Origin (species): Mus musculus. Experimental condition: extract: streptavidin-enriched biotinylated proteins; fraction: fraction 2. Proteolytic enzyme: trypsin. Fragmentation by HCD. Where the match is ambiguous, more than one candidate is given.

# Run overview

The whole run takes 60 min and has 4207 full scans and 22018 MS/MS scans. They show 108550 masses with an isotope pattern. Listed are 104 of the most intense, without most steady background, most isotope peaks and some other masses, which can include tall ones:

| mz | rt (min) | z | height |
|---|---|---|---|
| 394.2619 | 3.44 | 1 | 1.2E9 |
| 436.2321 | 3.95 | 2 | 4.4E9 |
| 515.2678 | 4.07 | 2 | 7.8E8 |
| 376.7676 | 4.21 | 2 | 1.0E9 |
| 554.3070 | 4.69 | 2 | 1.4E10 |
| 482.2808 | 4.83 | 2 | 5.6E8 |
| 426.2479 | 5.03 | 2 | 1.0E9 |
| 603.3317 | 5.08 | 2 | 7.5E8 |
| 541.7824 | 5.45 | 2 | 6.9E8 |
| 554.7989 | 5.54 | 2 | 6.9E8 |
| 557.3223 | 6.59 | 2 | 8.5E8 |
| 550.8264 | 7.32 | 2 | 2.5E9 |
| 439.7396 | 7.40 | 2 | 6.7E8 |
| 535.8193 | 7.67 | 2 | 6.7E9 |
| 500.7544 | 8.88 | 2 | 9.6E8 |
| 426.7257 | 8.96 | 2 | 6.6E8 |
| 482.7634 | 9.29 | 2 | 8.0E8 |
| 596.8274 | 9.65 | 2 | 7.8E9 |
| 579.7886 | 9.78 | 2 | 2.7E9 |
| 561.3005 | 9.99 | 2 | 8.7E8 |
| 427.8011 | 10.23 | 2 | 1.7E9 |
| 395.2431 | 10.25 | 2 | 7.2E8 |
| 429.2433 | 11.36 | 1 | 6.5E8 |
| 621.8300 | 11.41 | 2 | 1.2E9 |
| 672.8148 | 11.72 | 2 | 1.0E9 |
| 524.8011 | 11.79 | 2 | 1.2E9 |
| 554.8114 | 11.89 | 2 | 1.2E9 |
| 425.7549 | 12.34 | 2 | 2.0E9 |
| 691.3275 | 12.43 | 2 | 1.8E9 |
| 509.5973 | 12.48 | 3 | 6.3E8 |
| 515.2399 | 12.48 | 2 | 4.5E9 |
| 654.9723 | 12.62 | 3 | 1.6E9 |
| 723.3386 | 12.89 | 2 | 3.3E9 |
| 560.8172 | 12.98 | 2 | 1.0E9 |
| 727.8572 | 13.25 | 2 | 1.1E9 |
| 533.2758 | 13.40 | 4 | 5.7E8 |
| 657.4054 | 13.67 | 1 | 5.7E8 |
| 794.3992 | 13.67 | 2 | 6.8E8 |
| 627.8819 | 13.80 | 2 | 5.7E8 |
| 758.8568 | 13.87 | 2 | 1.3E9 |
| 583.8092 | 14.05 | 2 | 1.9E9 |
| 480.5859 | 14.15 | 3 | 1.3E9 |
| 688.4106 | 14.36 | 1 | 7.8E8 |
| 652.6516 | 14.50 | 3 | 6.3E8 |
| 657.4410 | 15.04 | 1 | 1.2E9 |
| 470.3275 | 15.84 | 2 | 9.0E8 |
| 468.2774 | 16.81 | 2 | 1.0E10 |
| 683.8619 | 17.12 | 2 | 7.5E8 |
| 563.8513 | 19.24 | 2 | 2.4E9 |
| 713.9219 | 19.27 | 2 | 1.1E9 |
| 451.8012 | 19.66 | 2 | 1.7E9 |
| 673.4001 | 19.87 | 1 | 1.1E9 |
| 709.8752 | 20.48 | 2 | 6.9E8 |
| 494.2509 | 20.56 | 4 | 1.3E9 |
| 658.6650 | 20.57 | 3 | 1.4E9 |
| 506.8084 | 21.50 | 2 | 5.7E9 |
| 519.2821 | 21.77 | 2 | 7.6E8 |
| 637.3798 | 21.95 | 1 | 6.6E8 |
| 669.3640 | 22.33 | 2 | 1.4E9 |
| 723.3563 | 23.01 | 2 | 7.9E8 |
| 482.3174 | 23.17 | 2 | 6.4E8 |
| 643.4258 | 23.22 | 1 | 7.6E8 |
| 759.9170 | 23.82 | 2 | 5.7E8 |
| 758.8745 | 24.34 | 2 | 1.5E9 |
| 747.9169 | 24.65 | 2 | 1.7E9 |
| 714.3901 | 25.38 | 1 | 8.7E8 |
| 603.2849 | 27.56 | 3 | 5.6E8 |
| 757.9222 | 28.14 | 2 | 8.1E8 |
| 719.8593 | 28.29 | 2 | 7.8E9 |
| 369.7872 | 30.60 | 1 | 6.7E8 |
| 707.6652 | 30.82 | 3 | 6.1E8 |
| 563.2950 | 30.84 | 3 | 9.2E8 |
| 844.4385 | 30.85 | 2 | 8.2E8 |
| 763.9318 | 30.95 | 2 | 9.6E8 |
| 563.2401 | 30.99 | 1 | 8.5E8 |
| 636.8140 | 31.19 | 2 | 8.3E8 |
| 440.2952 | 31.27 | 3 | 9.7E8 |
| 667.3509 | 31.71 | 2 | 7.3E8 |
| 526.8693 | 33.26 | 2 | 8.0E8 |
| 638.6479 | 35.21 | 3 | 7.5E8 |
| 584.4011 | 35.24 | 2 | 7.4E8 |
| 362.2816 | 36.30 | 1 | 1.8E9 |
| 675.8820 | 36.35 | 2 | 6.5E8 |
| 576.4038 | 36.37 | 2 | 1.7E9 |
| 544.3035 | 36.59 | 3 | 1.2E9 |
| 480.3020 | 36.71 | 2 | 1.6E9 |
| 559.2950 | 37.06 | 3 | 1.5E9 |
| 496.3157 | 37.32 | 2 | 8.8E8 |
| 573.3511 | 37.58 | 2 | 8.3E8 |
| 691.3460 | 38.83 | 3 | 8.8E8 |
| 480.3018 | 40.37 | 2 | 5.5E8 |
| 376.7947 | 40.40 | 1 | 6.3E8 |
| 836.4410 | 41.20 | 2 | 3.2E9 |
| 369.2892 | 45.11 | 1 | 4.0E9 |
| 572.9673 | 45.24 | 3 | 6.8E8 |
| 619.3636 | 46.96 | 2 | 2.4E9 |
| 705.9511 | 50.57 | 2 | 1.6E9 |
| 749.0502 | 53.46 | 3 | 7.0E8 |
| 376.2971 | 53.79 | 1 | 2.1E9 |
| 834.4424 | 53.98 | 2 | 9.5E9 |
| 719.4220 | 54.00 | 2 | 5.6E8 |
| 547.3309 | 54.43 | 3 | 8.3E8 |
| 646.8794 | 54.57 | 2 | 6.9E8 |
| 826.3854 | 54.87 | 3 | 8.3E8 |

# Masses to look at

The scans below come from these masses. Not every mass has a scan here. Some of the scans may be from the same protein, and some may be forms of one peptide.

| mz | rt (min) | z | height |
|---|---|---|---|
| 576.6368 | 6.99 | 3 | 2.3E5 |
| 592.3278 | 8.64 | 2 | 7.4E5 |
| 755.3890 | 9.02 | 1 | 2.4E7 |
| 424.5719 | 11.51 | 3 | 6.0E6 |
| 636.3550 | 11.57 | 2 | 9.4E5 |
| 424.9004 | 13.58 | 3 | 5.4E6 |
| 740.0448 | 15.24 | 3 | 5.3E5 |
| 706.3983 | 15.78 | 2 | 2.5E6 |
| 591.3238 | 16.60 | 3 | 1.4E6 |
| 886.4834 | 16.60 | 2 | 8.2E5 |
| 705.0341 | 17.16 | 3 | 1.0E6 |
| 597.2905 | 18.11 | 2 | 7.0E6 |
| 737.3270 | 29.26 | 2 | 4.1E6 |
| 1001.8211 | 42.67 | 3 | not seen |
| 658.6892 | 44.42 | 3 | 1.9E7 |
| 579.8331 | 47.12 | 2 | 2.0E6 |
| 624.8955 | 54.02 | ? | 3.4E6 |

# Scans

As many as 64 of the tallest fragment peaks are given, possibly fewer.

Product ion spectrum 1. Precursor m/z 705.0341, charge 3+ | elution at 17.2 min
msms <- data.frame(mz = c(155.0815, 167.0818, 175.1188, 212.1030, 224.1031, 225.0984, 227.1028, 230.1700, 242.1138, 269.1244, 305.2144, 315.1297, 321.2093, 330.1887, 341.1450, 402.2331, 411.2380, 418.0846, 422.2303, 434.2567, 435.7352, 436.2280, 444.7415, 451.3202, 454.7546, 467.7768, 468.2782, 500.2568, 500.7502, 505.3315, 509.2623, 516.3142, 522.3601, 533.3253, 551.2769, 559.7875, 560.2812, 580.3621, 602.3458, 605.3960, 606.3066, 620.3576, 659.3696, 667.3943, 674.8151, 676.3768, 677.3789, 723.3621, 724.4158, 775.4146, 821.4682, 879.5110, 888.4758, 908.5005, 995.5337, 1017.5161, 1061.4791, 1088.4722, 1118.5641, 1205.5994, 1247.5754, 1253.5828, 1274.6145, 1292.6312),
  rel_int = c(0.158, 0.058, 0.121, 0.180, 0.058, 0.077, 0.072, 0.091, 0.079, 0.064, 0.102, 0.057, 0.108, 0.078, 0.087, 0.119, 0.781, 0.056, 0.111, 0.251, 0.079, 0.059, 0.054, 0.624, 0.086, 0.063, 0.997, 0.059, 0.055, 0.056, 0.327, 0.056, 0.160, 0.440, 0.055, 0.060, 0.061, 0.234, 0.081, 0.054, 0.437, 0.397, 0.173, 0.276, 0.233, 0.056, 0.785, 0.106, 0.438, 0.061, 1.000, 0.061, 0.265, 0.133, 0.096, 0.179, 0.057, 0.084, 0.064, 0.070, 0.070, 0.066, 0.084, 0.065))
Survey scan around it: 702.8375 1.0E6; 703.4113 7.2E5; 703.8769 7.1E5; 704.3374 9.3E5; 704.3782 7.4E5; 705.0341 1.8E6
Fragment ions:
451.3202,y(1)
580.3621,y(2)
667.3943,y(3)
724.4158,y(4)
821.4682,y(5)
411.2380,y(5)^2+
908.5005,y(6)
454.7546,y(6)^2+
995.5337,y(7)
434.2567,b(1)
533.3253,b(2)
620.3576,b(3)
677.3789,b(4)
888.4758,b(6)
1017.5161,b(7)
1118.5641,b(8)
1205.5994,b(9)
1292.6312,b(10)
402.2331,y(5)-18^2+
602.3458,b(3)-18
659.3696,b(4)-18
1274.6145,b(10)-18
505.3315,a(2)
155.0815,internal-GP
212.1030,internal-PN
224.1031,internal-SGP-18
242.1138,internal-SGP
269.1244,internal-GPN
341.1450,internal-PNE
305.2144,tag ion
Putative peptide: (tmtpro)-EVSGPNETSSPGSEK(tmtpro) - 0.99
From: SRC kinase signaling inhibitor 1 (Srcin1, Q9QWI6)

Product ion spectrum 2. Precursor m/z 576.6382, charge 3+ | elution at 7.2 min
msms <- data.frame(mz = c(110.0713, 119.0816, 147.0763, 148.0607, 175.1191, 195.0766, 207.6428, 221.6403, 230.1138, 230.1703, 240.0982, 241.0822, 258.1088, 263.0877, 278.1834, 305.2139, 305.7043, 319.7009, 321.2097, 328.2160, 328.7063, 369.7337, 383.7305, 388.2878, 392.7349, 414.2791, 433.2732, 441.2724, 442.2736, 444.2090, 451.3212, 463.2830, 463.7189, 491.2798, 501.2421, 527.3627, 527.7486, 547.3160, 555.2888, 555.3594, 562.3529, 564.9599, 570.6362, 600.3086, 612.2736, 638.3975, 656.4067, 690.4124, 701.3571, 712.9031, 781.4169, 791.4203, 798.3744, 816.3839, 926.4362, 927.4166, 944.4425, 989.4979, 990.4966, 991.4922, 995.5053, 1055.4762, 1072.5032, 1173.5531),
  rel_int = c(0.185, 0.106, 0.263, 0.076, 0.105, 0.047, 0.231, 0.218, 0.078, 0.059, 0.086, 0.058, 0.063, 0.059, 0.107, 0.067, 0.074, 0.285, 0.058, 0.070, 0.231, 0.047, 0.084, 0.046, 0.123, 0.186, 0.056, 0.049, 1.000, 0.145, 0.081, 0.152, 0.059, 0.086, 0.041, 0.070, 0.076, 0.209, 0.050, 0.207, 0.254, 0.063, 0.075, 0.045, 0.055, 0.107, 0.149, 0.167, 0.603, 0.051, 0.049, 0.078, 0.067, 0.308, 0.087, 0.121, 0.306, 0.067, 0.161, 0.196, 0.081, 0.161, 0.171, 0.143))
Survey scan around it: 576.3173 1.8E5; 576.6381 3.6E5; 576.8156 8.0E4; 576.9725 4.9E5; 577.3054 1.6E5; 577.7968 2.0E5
Fragment ions:
147.0763,y(1)
444.2090,y(4)
600.3086,y(5)
701.3571,y(6)
816.3839,y(7)
944.4425,y(8)
1072.5032,y(9)
1173.5531,y(10)
442.2736,b(1)
221.6403,b(1)^2+
555.3594,b(2)
278.1834,b(2)^2+
656.4067,b(3)
328.7063,b(3)^2+
392.7349,b(4)^2+
791.4203,b(11)^2+
258.1088,y(2)-18
798.3744,y(7)-18
926.4362,y(8)-18
927.4166,y(8)-17
463.7189,y(8)-18^2+
1055.4762,y(9)-17
527.7486,y(9)-18^2+
638.3975,b(3)-18
319.7009,b(3)-18^2+
383.7305,b(4)-18^2+
414.2791,a(1)
527.3627,a(2)
570.6362,prec-18^3+
230.1138,internal-TQ
501.2421,internal-QDTR
110.0713,H immonium
305.2139,tag ion
Putative peptide: (tmtpro)-HLTQQDTRPAEQ - 0.99
From: Band 4.1-like protein 1 (Epb41l1, Q9Z2H5)

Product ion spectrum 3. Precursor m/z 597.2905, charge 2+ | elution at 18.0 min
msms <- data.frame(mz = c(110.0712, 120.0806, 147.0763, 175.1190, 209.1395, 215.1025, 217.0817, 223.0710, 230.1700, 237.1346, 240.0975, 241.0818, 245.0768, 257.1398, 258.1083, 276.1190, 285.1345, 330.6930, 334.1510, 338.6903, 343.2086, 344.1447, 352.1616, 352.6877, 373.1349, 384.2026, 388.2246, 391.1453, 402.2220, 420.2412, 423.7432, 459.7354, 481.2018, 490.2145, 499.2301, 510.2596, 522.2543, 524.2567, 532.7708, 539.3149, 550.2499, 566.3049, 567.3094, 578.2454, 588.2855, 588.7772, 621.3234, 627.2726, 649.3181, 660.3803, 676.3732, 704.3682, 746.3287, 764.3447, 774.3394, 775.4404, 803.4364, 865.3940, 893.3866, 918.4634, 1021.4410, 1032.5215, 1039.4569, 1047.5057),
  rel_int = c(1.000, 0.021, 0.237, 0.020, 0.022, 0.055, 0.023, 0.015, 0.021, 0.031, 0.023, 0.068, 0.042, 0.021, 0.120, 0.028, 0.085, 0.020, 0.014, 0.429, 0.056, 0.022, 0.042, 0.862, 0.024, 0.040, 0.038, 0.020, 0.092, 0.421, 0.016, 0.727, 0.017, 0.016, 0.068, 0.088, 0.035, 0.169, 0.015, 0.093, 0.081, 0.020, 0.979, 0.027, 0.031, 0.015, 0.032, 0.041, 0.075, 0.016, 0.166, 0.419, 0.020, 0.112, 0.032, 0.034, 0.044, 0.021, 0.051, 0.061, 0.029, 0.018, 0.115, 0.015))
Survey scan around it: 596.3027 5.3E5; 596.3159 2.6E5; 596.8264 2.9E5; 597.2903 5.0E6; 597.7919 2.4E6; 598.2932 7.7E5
Fragment ions:
147.0763,y(1)
276.1190,y(2)
391.1453,y(3)
490.2145,y(4)
627.2726,y(5)
774.3394,y(6)
420.2412,b(1)
567.3094,b(2)
704.3682,b(3)
803.4364,b(4)
402.2220,b(4)^2+
918.4634,b(5)
459.7354,b(5)^2+
1047.5057,b(6)
524.2567,b(6)^2+
258.1083,y(2)-18
373.1349,y(3)-18
539.3149,a(2)
676.3732,a(3)
775.4404,a(4)
588.2855,prec-18^2+
588.7772,prec-17^2+
209.1395,internal-HV-28
215.1025,internal-VD
217.0817,internal-DE-28
237.1346,internal-HV
245.0768,internal-DE
257.1398,internal-FH-28
285.1345,internal-FH
344.1447,internal-VDE
352.1616,internal-HVD
384.2026,internal-FHV
481.2018,internal-HVDE
499.2301,internal-FHVD
110.0712,H immonium
120.0806,F immonium
Putative peptide: (tmtpro)-DFHVDEQ - 0.99
From: Alpha-1-antiproteinase (SERPINA1, P34955, Bos taurus), a common contaminant

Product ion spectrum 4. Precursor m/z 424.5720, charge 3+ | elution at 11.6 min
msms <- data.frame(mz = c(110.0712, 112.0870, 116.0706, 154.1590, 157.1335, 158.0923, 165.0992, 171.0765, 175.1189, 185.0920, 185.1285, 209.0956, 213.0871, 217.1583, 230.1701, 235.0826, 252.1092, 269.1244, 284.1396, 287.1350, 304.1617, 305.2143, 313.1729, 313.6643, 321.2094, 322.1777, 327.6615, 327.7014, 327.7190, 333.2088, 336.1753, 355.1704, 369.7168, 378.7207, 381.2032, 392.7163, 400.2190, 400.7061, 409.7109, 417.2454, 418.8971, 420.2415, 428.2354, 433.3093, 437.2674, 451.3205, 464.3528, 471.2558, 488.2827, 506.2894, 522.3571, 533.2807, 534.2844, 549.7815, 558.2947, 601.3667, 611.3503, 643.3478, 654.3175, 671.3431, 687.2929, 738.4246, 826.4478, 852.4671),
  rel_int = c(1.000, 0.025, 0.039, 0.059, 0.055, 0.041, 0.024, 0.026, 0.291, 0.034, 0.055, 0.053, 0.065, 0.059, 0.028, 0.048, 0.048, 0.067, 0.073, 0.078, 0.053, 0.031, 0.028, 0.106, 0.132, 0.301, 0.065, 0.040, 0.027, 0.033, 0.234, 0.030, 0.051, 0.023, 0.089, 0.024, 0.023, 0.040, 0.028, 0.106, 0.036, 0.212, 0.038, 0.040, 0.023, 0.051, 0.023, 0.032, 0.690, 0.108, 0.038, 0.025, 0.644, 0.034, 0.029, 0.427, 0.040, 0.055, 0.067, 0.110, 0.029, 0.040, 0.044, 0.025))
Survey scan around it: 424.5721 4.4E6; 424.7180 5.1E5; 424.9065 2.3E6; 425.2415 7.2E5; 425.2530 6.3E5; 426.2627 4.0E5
Fragment ions:
175.1189,y(1)
304.1617,y(2)
417.2454,y(3)
488.2827,y(4)
601.3667,y(5)
738.4246,y(6)
369.7168,y(6)^2+
852.4671,y(7)
420.2415,b(1)
534.2844,b(2)
671.3431,b(3)
336.1753,b(3)^2+
392.7163,b(4)^2+
428.2354,b(5)^2+
158.0923,y(1)-17
287.1350,y(2)-17
400.2190,y(3)-17
471.2558,y(4)-17
654.3175,b(3)-17
327.6615,b(3)-17^2+
506.2894,a(2)
643.3478,a(3)
418.8971,prec-17^3+
157.1335,internal-LA-28
185.1285,internal-LA
252.1092,internal-NH
110.0712,H immonium
112.0870,R-17 immonium
305.2143,tag ion
Putative peptide: (tmtpro)-DNHLAIER - 0.99
From: Band 4.1-like protein 1 (Epb41l1, Q9Z2H5)

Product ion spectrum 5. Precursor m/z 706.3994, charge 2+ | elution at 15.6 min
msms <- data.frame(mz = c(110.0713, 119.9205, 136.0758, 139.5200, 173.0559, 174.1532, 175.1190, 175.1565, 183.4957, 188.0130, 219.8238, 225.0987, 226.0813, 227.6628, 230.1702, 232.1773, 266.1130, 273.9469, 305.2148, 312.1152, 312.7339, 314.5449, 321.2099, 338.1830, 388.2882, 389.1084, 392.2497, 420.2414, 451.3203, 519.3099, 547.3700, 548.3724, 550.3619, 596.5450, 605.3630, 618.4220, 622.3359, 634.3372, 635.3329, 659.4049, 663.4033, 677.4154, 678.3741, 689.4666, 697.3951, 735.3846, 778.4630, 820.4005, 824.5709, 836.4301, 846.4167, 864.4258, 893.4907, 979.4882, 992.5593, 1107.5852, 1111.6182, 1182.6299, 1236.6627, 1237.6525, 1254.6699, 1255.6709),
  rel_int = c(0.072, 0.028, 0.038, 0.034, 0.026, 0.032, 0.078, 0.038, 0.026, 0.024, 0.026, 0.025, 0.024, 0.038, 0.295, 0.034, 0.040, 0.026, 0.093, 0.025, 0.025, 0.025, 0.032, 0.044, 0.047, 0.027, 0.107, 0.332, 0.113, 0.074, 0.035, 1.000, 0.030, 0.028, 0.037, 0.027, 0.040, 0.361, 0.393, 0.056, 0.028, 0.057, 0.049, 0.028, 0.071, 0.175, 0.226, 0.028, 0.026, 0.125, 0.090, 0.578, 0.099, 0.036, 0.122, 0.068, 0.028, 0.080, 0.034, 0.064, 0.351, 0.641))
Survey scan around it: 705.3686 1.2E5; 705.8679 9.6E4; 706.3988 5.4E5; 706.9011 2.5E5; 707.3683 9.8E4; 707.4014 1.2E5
Fragment ions:
451.3203,y(1)
548.3724,y(2)
677.4154,y(3)
778.4630,y(4)
893.4907,y(5)
992.5593,y(6)
420.2414,b(1)
519.3099,b(2)
634.3372,b(3)
735.3846,b(4)
864.4258,b(5)
659.4049,y(3)-18
846.4167,b(5)-18
392.2497,a(1)
836.4301,a(5)
697.3951,prec-18^2+
305.2148,tag ion
Putative peptide: (tmtpro)-DVDTEPK(tmtpro) - 0.99
From: Formin-2 (Fmn2, Q9JL04)

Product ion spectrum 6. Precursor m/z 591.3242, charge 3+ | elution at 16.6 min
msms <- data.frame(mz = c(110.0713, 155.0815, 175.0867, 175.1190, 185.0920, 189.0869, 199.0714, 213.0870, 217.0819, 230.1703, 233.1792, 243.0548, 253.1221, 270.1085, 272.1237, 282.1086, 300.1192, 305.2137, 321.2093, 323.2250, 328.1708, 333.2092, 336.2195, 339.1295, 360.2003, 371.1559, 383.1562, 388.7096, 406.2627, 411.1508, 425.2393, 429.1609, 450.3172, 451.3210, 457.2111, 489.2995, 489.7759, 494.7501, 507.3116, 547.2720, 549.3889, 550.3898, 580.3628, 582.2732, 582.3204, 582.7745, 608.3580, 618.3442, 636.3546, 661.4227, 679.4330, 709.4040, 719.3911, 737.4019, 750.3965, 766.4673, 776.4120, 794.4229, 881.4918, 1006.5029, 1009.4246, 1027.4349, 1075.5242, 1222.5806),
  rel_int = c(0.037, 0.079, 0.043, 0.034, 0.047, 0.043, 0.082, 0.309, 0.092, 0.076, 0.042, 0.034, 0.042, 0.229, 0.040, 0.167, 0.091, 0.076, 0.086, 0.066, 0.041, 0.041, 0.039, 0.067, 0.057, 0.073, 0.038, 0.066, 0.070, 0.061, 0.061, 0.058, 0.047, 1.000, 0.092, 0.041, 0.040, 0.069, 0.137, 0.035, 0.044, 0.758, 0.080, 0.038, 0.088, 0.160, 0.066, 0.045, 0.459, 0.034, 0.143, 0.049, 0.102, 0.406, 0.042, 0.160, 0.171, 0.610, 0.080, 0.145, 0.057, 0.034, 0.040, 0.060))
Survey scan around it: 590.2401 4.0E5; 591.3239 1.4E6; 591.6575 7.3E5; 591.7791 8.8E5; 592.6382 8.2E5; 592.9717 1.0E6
Fragment ions:
451.3210,y(1)
550.3898,y(2)
679.4330,y(3)
766.4673,y(4)
881.4918,y(5)
489.7759,y(6)^2+
406.2627,b(1)
507.3116,b(2)
636.3546,b(3)
737.4019,b(4)
794.4229,b(5)
1006.5029,b(7)
1222.5806,b(9)
661.4227,y(3)-18
489.2995,b(2)-18
618.3442,b(3)-18
719.3911,b(4)-18
776.4120,b(5)-18
1075.5242,b(8)-18
608.3580,a(3)
709.4040,a(4)
155.0815,internal-GP
185.0920,internal-PD-28
189.0869,internal-SE-28
199.0714,internal-SE-18
213.0870,internal-PD
217.0819,internal-SE
270.1085,internal-GPD
282.1086,internal-PDS-18
300.1192,internal-PDS
371.1559,internal-TGPD
429.1609,internal-PDSE
305.2137,tag ion
Putative peptide: (tmtpro)-TTETGPDSEVK(tmtpro) - 0.99
From: Band 4.1-like protein 1 (Epb41l1, Q9Z2H5)

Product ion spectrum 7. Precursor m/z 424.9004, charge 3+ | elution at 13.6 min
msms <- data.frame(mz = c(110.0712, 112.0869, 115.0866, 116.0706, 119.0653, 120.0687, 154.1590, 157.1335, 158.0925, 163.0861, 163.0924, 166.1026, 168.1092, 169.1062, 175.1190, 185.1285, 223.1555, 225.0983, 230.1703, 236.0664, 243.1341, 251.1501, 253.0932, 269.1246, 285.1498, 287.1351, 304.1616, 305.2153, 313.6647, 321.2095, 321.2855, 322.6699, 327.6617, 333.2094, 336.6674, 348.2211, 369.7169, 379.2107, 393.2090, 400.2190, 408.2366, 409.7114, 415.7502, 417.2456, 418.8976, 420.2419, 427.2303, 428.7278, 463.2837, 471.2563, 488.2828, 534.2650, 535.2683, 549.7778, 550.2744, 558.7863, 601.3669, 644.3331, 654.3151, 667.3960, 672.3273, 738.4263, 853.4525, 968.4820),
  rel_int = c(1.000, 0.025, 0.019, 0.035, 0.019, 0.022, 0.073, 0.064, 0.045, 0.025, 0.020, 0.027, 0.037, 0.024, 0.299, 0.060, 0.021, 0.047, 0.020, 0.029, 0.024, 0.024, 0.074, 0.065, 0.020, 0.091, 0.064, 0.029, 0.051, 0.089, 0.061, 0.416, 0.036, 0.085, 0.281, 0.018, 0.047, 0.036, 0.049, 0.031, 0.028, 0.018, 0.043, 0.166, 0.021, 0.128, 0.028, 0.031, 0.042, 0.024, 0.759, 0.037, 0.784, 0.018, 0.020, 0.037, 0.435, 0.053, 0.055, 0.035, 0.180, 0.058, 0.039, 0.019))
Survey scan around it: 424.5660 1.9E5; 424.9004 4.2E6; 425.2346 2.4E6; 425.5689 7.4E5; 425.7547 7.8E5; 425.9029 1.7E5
Compared with scan 4, the neutral mass is about 0.99 Da heavier. The peaks in common include scan 4's b(1), y(1), y(2), y(3), y(4), y(5), y(6) and y(6)^2+. Moved by the same mass, divided by the ion's charge: scan 4's b(2) to 535.2683, b(3) to 672.3273, b(3)^2+ to 336.6674, b(4)^2+ to 393.2090, b(5)^2+ to 428.7278.
Fragment ions:
175.1190,y(1)
304.1616,y(2)
417.2456,y(3)
488.2828,y(4)
601.3669,y(5)
738.4263,y(6)
369.7169,y(6)^2+
853.4525,y(7)
427.2303,y(7)^2+
420.2419,b(1)
535.2683,b(2)
672.3273,b(3)
336.6674,b(3)^2+
393.2090,b(4)^2+
428.7278,b(5)^2+
158.0925,y(1)-17
287.1351,y(2)-17
400.2190,y(3)-17
471.2563,y(4)-17
654.3151,b(3)-18
327.6617,b(3)-18^2+
644.3331,a(3)
418.8976,prec-18^3+
157.1335,internal-LA-28
185.1285,internal-LA
223.1555,internal-HL-28
225.0983,internal-N(deam)H-28
243.1341,internal-IE
251.1501,internal-HL
253.0932,internal-N(deam)H
110.0712,H immonium
112.0869,R-17 immonium
305.2153,tag ion
Putative peptide: (tmtpro)-DN(deam)HLAIER - 0.99
From: Band 4.1-like protein 1 (Epb41l1, Q9Z2H5)

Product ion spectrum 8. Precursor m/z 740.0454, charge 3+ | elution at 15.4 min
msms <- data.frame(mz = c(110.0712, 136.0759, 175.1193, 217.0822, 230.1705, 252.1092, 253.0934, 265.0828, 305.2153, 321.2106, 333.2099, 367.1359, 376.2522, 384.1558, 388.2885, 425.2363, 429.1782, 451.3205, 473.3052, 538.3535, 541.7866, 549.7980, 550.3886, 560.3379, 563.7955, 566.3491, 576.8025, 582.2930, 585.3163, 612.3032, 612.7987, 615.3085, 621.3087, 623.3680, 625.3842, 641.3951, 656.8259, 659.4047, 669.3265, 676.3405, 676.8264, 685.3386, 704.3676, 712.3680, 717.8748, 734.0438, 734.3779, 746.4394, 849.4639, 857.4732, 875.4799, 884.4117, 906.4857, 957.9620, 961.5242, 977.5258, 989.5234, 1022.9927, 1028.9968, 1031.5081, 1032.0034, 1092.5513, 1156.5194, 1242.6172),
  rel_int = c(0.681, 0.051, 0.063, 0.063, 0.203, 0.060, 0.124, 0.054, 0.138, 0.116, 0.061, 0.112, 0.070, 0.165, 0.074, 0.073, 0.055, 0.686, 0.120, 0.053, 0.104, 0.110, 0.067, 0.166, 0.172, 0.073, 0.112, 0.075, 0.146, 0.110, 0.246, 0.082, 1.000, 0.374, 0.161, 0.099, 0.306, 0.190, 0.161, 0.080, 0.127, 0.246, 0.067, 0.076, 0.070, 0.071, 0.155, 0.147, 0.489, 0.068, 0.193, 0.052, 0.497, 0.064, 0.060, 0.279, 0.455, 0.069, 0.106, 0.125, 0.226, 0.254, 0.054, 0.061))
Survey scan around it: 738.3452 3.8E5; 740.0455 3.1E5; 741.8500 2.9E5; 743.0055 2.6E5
Fragment ions:
451.3205,y(1)
566.3491,y(2)
623.3680,y(3)
849.4639,y(5)
425.2363,y(5)^2+
906.4857,y(6)
977.5258,y(7)
1092.5513,y(8)
615.3085,y(9)^2+
473.3052,b(2)
560.3379,b(3)
659.4047,b(4)
746.4394,b(5)
875.4799,b(6)
989.5234,b(7)
563.7955,b(8)^2+
621.3087,b(9)^2+
656.8259,b(10)^2+
685.3386,b(11)^2+
884.4117,b(15)^2+
641.3951,b(4)-18
857.4732,b(6)-18
612.3032,b(9)-18^2+
612.7987,b(9)-17^2+
676.8264,b(11)-17^2+
961.5242,a(7)
734.0438,prec-18^3+
734.3779,prec-17^3+
217.0822,internal-SE
252.1092,internal-NH
253.0934,internal-HD
367.1359,internal-NHD
110.0712,H immonium
305.2153,tag ion
Putative peptide: (tmtpro)-PASVSENHDAGPEGDK(tmtpro) - 0.99
From: Band 4.1-like protein 1 (Epb41l1, Q9Z2H5)

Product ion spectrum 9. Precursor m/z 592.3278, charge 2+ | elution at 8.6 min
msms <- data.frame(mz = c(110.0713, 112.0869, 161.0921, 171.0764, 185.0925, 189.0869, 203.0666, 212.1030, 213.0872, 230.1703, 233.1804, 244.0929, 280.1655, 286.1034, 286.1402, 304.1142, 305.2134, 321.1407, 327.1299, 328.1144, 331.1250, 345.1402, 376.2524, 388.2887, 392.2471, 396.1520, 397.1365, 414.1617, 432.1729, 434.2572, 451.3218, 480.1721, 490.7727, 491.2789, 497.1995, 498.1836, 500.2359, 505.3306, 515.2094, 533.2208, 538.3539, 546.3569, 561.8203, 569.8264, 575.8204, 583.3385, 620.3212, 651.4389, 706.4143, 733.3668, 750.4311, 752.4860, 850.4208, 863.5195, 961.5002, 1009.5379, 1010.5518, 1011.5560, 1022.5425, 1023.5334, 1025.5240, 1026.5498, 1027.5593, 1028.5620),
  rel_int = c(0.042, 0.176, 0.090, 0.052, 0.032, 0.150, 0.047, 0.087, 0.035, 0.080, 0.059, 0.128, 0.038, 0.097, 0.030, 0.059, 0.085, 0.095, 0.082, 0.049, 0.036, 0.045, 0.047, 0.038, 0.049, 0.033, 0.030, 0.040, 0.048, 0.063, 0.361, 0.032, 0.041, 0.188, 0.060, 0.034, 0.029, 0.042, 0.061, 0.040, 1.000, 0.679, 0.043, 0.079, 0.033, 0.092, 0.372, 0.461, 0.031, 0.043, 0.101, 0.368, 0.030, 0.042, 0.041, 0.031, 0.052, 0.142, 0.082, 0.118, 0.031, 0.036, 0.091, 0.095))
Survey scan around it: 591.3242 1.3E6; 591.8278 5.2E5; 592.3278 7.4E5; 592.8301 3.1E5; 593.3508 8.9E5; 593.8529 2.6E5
Fragment ions:
451.3218,y(1)
538.3539,y(2)
651.4389,y(3)
752.4860,y(4)
189.0869,b(2)
304.1142,b(3)
432.1729,b(4)
533.2208,b(5)
863.5195,y(5)-17
171.0764,b(2)-18
286.1034,b(3)-18
414.1617,b(4)-18
515.2094,b(5)-18
161.0921,a(2)
203.0666,internal-SD
244.0929,internal-DQ
327.1299,internal-DQT-18
331.1250,internal-SDQ
345.1402,internal-DQT
305.2134,tag ion
Putative peptide: TSDQTLSK(tmtpro) - 0.99
From: Synergin gamma (Synrg, Q5SV85)

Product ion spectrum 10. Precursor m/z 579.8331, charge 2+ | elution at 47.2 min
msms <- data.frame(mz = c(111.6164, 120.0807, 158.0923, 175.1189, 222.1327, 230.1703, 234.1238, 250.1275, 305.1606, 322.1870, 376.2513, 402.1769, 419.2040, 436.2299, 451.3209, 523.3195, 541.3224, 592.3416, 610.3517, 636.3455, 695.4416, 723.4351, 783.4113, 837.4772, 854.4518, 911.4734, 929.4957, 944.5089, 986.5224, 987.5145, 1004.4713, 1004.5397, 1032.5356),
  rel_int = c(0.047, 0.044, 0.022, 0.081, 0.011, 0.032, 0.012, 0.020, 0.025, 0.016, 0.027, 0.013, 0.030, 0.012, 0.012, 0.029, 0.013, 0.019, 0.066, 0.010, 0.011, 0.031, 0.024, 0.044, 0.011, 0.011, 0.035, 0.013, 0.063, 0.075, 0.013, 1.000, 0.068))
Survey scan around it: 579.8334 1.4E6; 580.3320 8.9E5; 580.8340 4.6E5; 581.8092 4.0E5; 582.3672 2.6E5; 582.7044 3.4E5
Fragment ions:
175.1189,y(1)
322.1870,y(2)
436.2299,y(3)
636.3455,y(5)
783.4113,y(6)
376.2513,b(1)
523.3195,b(2)
610.3517,b(3)
723.4351,b(4)
837.4772,b(5)
158.0923,y(1)-17
305.1606,y(2)-17
419.2040,y(3)-17
592.3416,b(3)-18
695.4416,a(4)
120.0807,F immonium
Putative peptide: (tmtpro)-AFSINFR - 0.99
From: Alpha-1-antiproteinase (SERPINA1, P34955, Bos taurus), a common contaminant

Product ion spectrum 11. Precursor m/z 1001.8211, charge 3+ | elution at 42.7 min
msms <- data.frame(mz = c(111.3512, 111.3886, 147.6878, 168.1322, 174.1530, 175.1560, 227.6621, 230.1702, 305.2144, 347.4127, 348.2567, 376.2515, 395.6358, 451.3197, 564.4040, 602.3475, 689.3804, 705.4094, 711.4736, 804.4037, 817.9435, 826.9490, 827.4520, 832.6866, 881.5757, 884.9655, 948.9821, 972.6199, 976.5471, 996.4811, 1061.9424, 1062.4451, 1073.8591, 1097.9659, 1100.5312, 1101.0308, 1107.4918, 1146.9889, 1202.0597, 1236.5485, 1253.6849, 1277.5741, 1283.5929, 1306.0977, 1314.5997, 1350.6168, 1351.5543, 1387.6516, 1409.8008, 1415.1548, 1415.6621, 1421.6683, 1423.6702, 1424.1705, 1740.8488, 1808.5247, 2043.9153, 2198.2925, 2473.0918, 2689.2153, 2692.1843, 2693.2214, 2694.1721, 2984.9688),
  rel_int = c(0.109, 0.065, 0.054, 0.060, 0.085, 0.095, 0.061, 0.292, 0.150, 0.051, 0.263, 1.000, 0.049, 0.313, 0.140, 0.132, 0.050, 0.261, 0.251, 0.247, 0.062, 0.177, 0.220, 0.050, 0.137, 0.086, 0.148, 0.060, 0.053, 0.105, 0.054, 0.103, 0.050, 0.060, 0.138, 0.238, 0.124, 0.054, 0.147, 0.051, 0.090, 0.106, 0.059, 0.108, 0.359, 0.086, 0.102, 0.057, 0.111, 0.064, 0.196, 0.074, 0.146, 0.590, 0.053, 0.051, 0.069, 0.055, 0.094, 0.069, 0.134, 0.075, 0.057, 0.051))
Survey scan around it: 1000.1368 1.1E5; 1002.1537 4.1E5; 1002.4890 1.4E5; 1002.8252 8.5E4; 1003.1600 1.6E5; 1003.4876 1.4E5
Fragment ions:
451.3197,y(1)
564.4040,y(2)
711.4736,y(3)
881.5757,y(5)
1409.8008,y(9)
705.4094,y(9)^2+
826.9490,y(11)^2+
948.9821,y(13)^2+
1100.5312,y(16)^2+
1314.5997,y(20)^2+
376.2515,b(1)
602.3475,b(3)
689.3804,b(4)
804.4037,b(5)
1107.4918,b(8)
1236.5485,b(9)
1351.5543,b(10)
1061.9424,b(16)^2+
1146.9889,b(18)^2+
817.9435,y(11)-18^2+
1306.0977,y(20)-17^2+
348.2567,a(1)
305.2144,tag ion
827.4520,y(11)^2+ 13C
1062.4451,b(16)^2+ 13C
1101.0308,y(16)^2+ 13C
Putative peptide: (tmtpro)-APESDMGDEDQDQERDAVFLK(tmtpro) - 0.99
From: Band 4.1-like protein 1 (Epb41l1, Q9Z2H5)

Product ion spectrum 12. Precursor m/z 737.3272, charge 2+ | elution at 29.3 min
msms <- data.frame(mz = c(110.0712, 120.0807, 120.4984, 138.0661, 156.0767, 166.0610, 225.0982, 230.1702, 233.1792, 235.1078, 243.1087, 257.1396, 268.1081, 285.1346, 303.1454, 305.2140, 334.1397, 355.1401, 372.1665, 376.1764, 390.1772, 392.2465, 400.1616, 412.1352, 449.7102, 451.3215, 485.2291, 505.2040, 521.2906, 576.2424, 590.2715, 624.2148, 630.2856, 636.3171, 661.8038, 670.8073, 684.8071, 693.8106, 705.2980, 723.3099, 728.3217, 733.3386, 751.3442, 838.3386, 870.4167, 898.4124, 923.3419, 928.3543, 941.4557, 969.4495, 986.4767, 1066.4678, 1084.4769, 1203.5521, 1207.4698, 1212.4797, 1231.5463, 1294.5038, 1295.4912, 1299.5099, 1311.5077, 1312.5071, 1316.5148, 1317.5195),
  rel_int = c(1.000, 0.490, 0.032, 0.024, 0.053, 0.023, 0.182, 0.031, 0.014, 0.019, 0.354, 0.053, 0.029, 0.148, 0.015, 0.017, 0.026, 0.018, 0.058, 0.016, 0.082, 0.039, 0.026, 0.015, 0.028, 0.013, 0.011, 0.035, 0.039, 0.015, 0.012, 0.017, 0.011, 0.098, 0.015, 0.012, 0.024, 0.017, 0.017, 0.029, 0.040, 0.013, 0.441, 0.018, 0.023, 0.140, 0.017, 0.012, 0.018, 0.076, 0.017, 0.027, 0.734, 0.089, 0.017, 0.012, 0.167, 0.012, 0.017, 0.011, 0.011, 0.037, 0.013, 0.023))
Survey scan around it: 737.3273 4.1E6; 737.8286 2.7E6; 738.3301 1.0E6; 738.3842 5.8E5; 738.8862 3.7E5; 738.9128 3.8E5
Fragment ions:
243.1087,y(2)
390.1772,y(3)
505.2040,y(4)
576.2424,y(5)
723.3099,y(6)
838.3386,y(7)
392.2465,b(1)
521.2906,b(2)
636.3171,b(3)
751.3442,b(4)
898.4124,b(5)
969.4495,b(6)
1084.4769,b(7)
1231.5463,b(8)
684.8071,b(9)^2+
225.0982,y(2)-18
372.1665,y(3)-18
705.2980,y(6)-18
733.3386,b(4)-18
1066.4678,b(7)-18
870.4167,a(5)
941.4557,a(6)
1203.5521,a(8)
728.3217,prec-18^2+
257.1396,internal-FH-28
285.1346,internal-FH
334.1397,internal-DFA
400.1616,internal-DFH
110.0712,H immonium
120.0807,F immonium
305.2140,tag ion
Putative peptide: (tmtpro)-SEDDFADFHS - 0.99
From: Synergin gamma (Synrg, Q5SV85)

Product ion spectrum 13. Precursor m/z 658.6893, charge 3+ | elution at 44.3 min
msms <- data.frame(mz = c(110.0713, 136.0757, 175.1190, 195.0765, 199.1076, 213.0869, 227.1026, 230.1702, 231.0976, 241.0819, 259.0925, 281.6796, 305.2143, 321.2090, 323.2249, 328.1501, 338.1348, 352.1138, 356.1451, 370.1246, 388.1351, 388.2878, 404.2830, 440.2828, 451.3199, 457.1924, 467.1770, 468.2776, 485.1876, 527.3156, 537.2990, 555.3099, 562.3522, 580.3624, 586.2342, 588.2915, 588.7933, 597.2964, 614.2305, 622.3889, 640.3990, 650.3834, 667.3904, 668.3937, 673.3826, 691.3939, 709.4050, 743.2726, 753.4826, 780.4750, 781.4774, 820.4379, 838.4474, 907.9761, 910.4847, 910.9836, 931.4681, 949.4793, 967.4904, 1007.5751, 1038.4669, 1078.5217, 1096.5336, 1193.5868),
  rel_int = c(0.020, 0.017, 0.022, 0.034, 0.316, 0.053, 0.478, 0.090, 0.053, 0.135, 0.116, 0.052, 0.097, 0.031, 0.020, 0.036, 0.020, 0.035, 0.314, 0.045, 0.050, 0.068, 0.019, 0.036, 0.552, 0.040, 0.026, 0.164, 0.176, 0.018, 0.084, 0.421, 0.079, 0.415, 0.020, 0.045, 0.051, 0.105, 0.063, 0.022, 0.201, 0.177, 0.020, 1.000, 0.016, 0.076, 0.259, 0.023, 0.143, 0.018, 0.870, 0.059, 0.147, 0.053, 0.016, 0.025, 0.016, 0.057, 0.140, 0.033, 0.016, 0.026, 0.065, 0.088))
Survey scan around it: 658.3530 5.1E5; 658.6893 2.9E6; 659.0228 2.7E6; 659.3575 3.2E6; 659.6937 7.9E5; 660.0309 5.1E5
Fragment ions:
451.3199,y(1)
580.3624,y(2)
709.4050,y(3)
838.4474,y(4)
967.4904,y(5)
1096.5336,y(6)
1193.5868,y(7)
597.2964,y(7)^2+
468.2776,b(1)
555.3099,b(2)
668.3937,b(3)
781.4774,b(4)
1007.5751,b(6)
562.3522,y(2)-18
281.6796,y(2)-18^2+
691.3939,y(3)-18
820.4379,y(4)-18
949.4793,y(5)-18
1078.5217,y(6)-18
588.2915,y(7)-18^2+
537.2990,b(2)-18
650.3834,b(3)-18
440.2828,a(1)
527.3156,a(2)
640.3990,a(3)
753.4826,a(4)
199.1076,internal-PE-28
227.1026,internal-PE
231.0976,internal-EE-28
241.0819,internal-EE-18
259.0925,internal-EE
338.1348,internal-PEE-18
356.1451,internal-PEE
370.1246,internal-EEE-18
388.1351,internal-EEE
485.1876,internal-PEEE
614.2305,internal-PEEEE
743.2726,internal-PEEEEE
136.0757,Y immonium
305.2143,tag ion
588.7933,y(7)-18^2+ 13C
Putative peptide: (tmtpro)-YSLIPEEEEEK(tmtpro) - 0.99
From: Zinc finger CCHC domain-containing protein 17 (Zcchc17, Q9ESX4)

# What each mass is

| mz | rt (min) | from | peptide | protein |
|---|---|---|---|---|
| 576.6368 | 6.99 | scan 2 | (tmtpro)-HLTQQDTRPAEQ | Epb41l1 |
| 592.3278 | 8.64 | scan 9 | TSDQTLSK(tmtpro) | Synrg |
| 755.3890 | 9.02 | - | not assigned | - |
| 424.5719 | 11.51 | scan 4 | (tmtpro)-DNHLAIER | Epb41l1 |
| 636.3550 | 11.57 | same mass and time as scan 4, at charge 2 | (tmtpro)-DNHLAIER | Epb41l1 |
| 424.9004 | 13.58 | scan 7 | (tmtpro)-DN(deam)HLAIER | Epb41l1 |
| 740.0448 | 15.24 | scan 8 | (tmtpro)-PASVSENHDAGPEGDK(tmtpro) | Epb41l1 |
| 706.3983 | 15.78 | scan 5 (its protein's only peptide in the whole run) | (tmtpro)-DVDTEPK(tmtpro) | Fmn2 (rests on one peptide) |
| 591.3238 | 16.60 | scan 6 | (tmtpro)-TTETGPDSEVK(tmtpro) | Epb41l1 |
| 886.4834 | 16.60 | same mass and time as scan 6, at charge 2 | (tmtpro)-TTETGPDSEVK(tmtpro) | Epb41l1 |
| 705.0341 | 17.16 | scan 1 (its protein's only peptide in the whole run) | (tmtpro)-EVSGPNETSSPGSEK(tmtpro) | Srcin1 (rests on one peptide) |
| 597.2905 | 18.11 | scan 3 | (tmtpro)-DFHVDEQ | SERPINA1 of Bos taurus, a contaminant |
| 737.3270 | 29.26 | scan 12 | (tmtpro)-SEDDFADFHS | Synrg |
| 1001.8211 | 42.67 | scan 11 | (tmtpro)-APESDMGDEDQDQERDAVFLK(tmtpro) | Epb41l1 |
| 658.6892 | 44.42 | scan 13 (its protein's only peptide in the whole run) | (tmtpro)-YSLIPEEEEEK(tmtpro) | Zcchc17 (rests on one peptide) |
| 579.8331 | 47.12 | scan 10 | (tmtpro)-AFSINFR | SERPINA1 of Bos taurus, a contaminant |
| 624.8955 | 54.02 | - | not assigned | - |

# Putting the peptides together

- Scans 2, 4, 6, 7, 8 and 11: 5 peptides of Band 4.1-like protein 1 (Epb41l1, Q9Z2H5). These scans cover residues 2-12, 48-59, 439-454 and 575-603 of its 879 residues.
- Scans 3 and 10: 2 peptides of Alpha-1-antiproteinase (SERPINA1, P34955, Bos taurus), a common contaminant. These scans cover residues 164-170 and 229-235 of its 416 residues.
- Scans 9 and 12: 2 peptides of Synergin gamma (Synrg, Q5SV85). These scans cover residues 262-269 and 764-773 of its 1306 residues.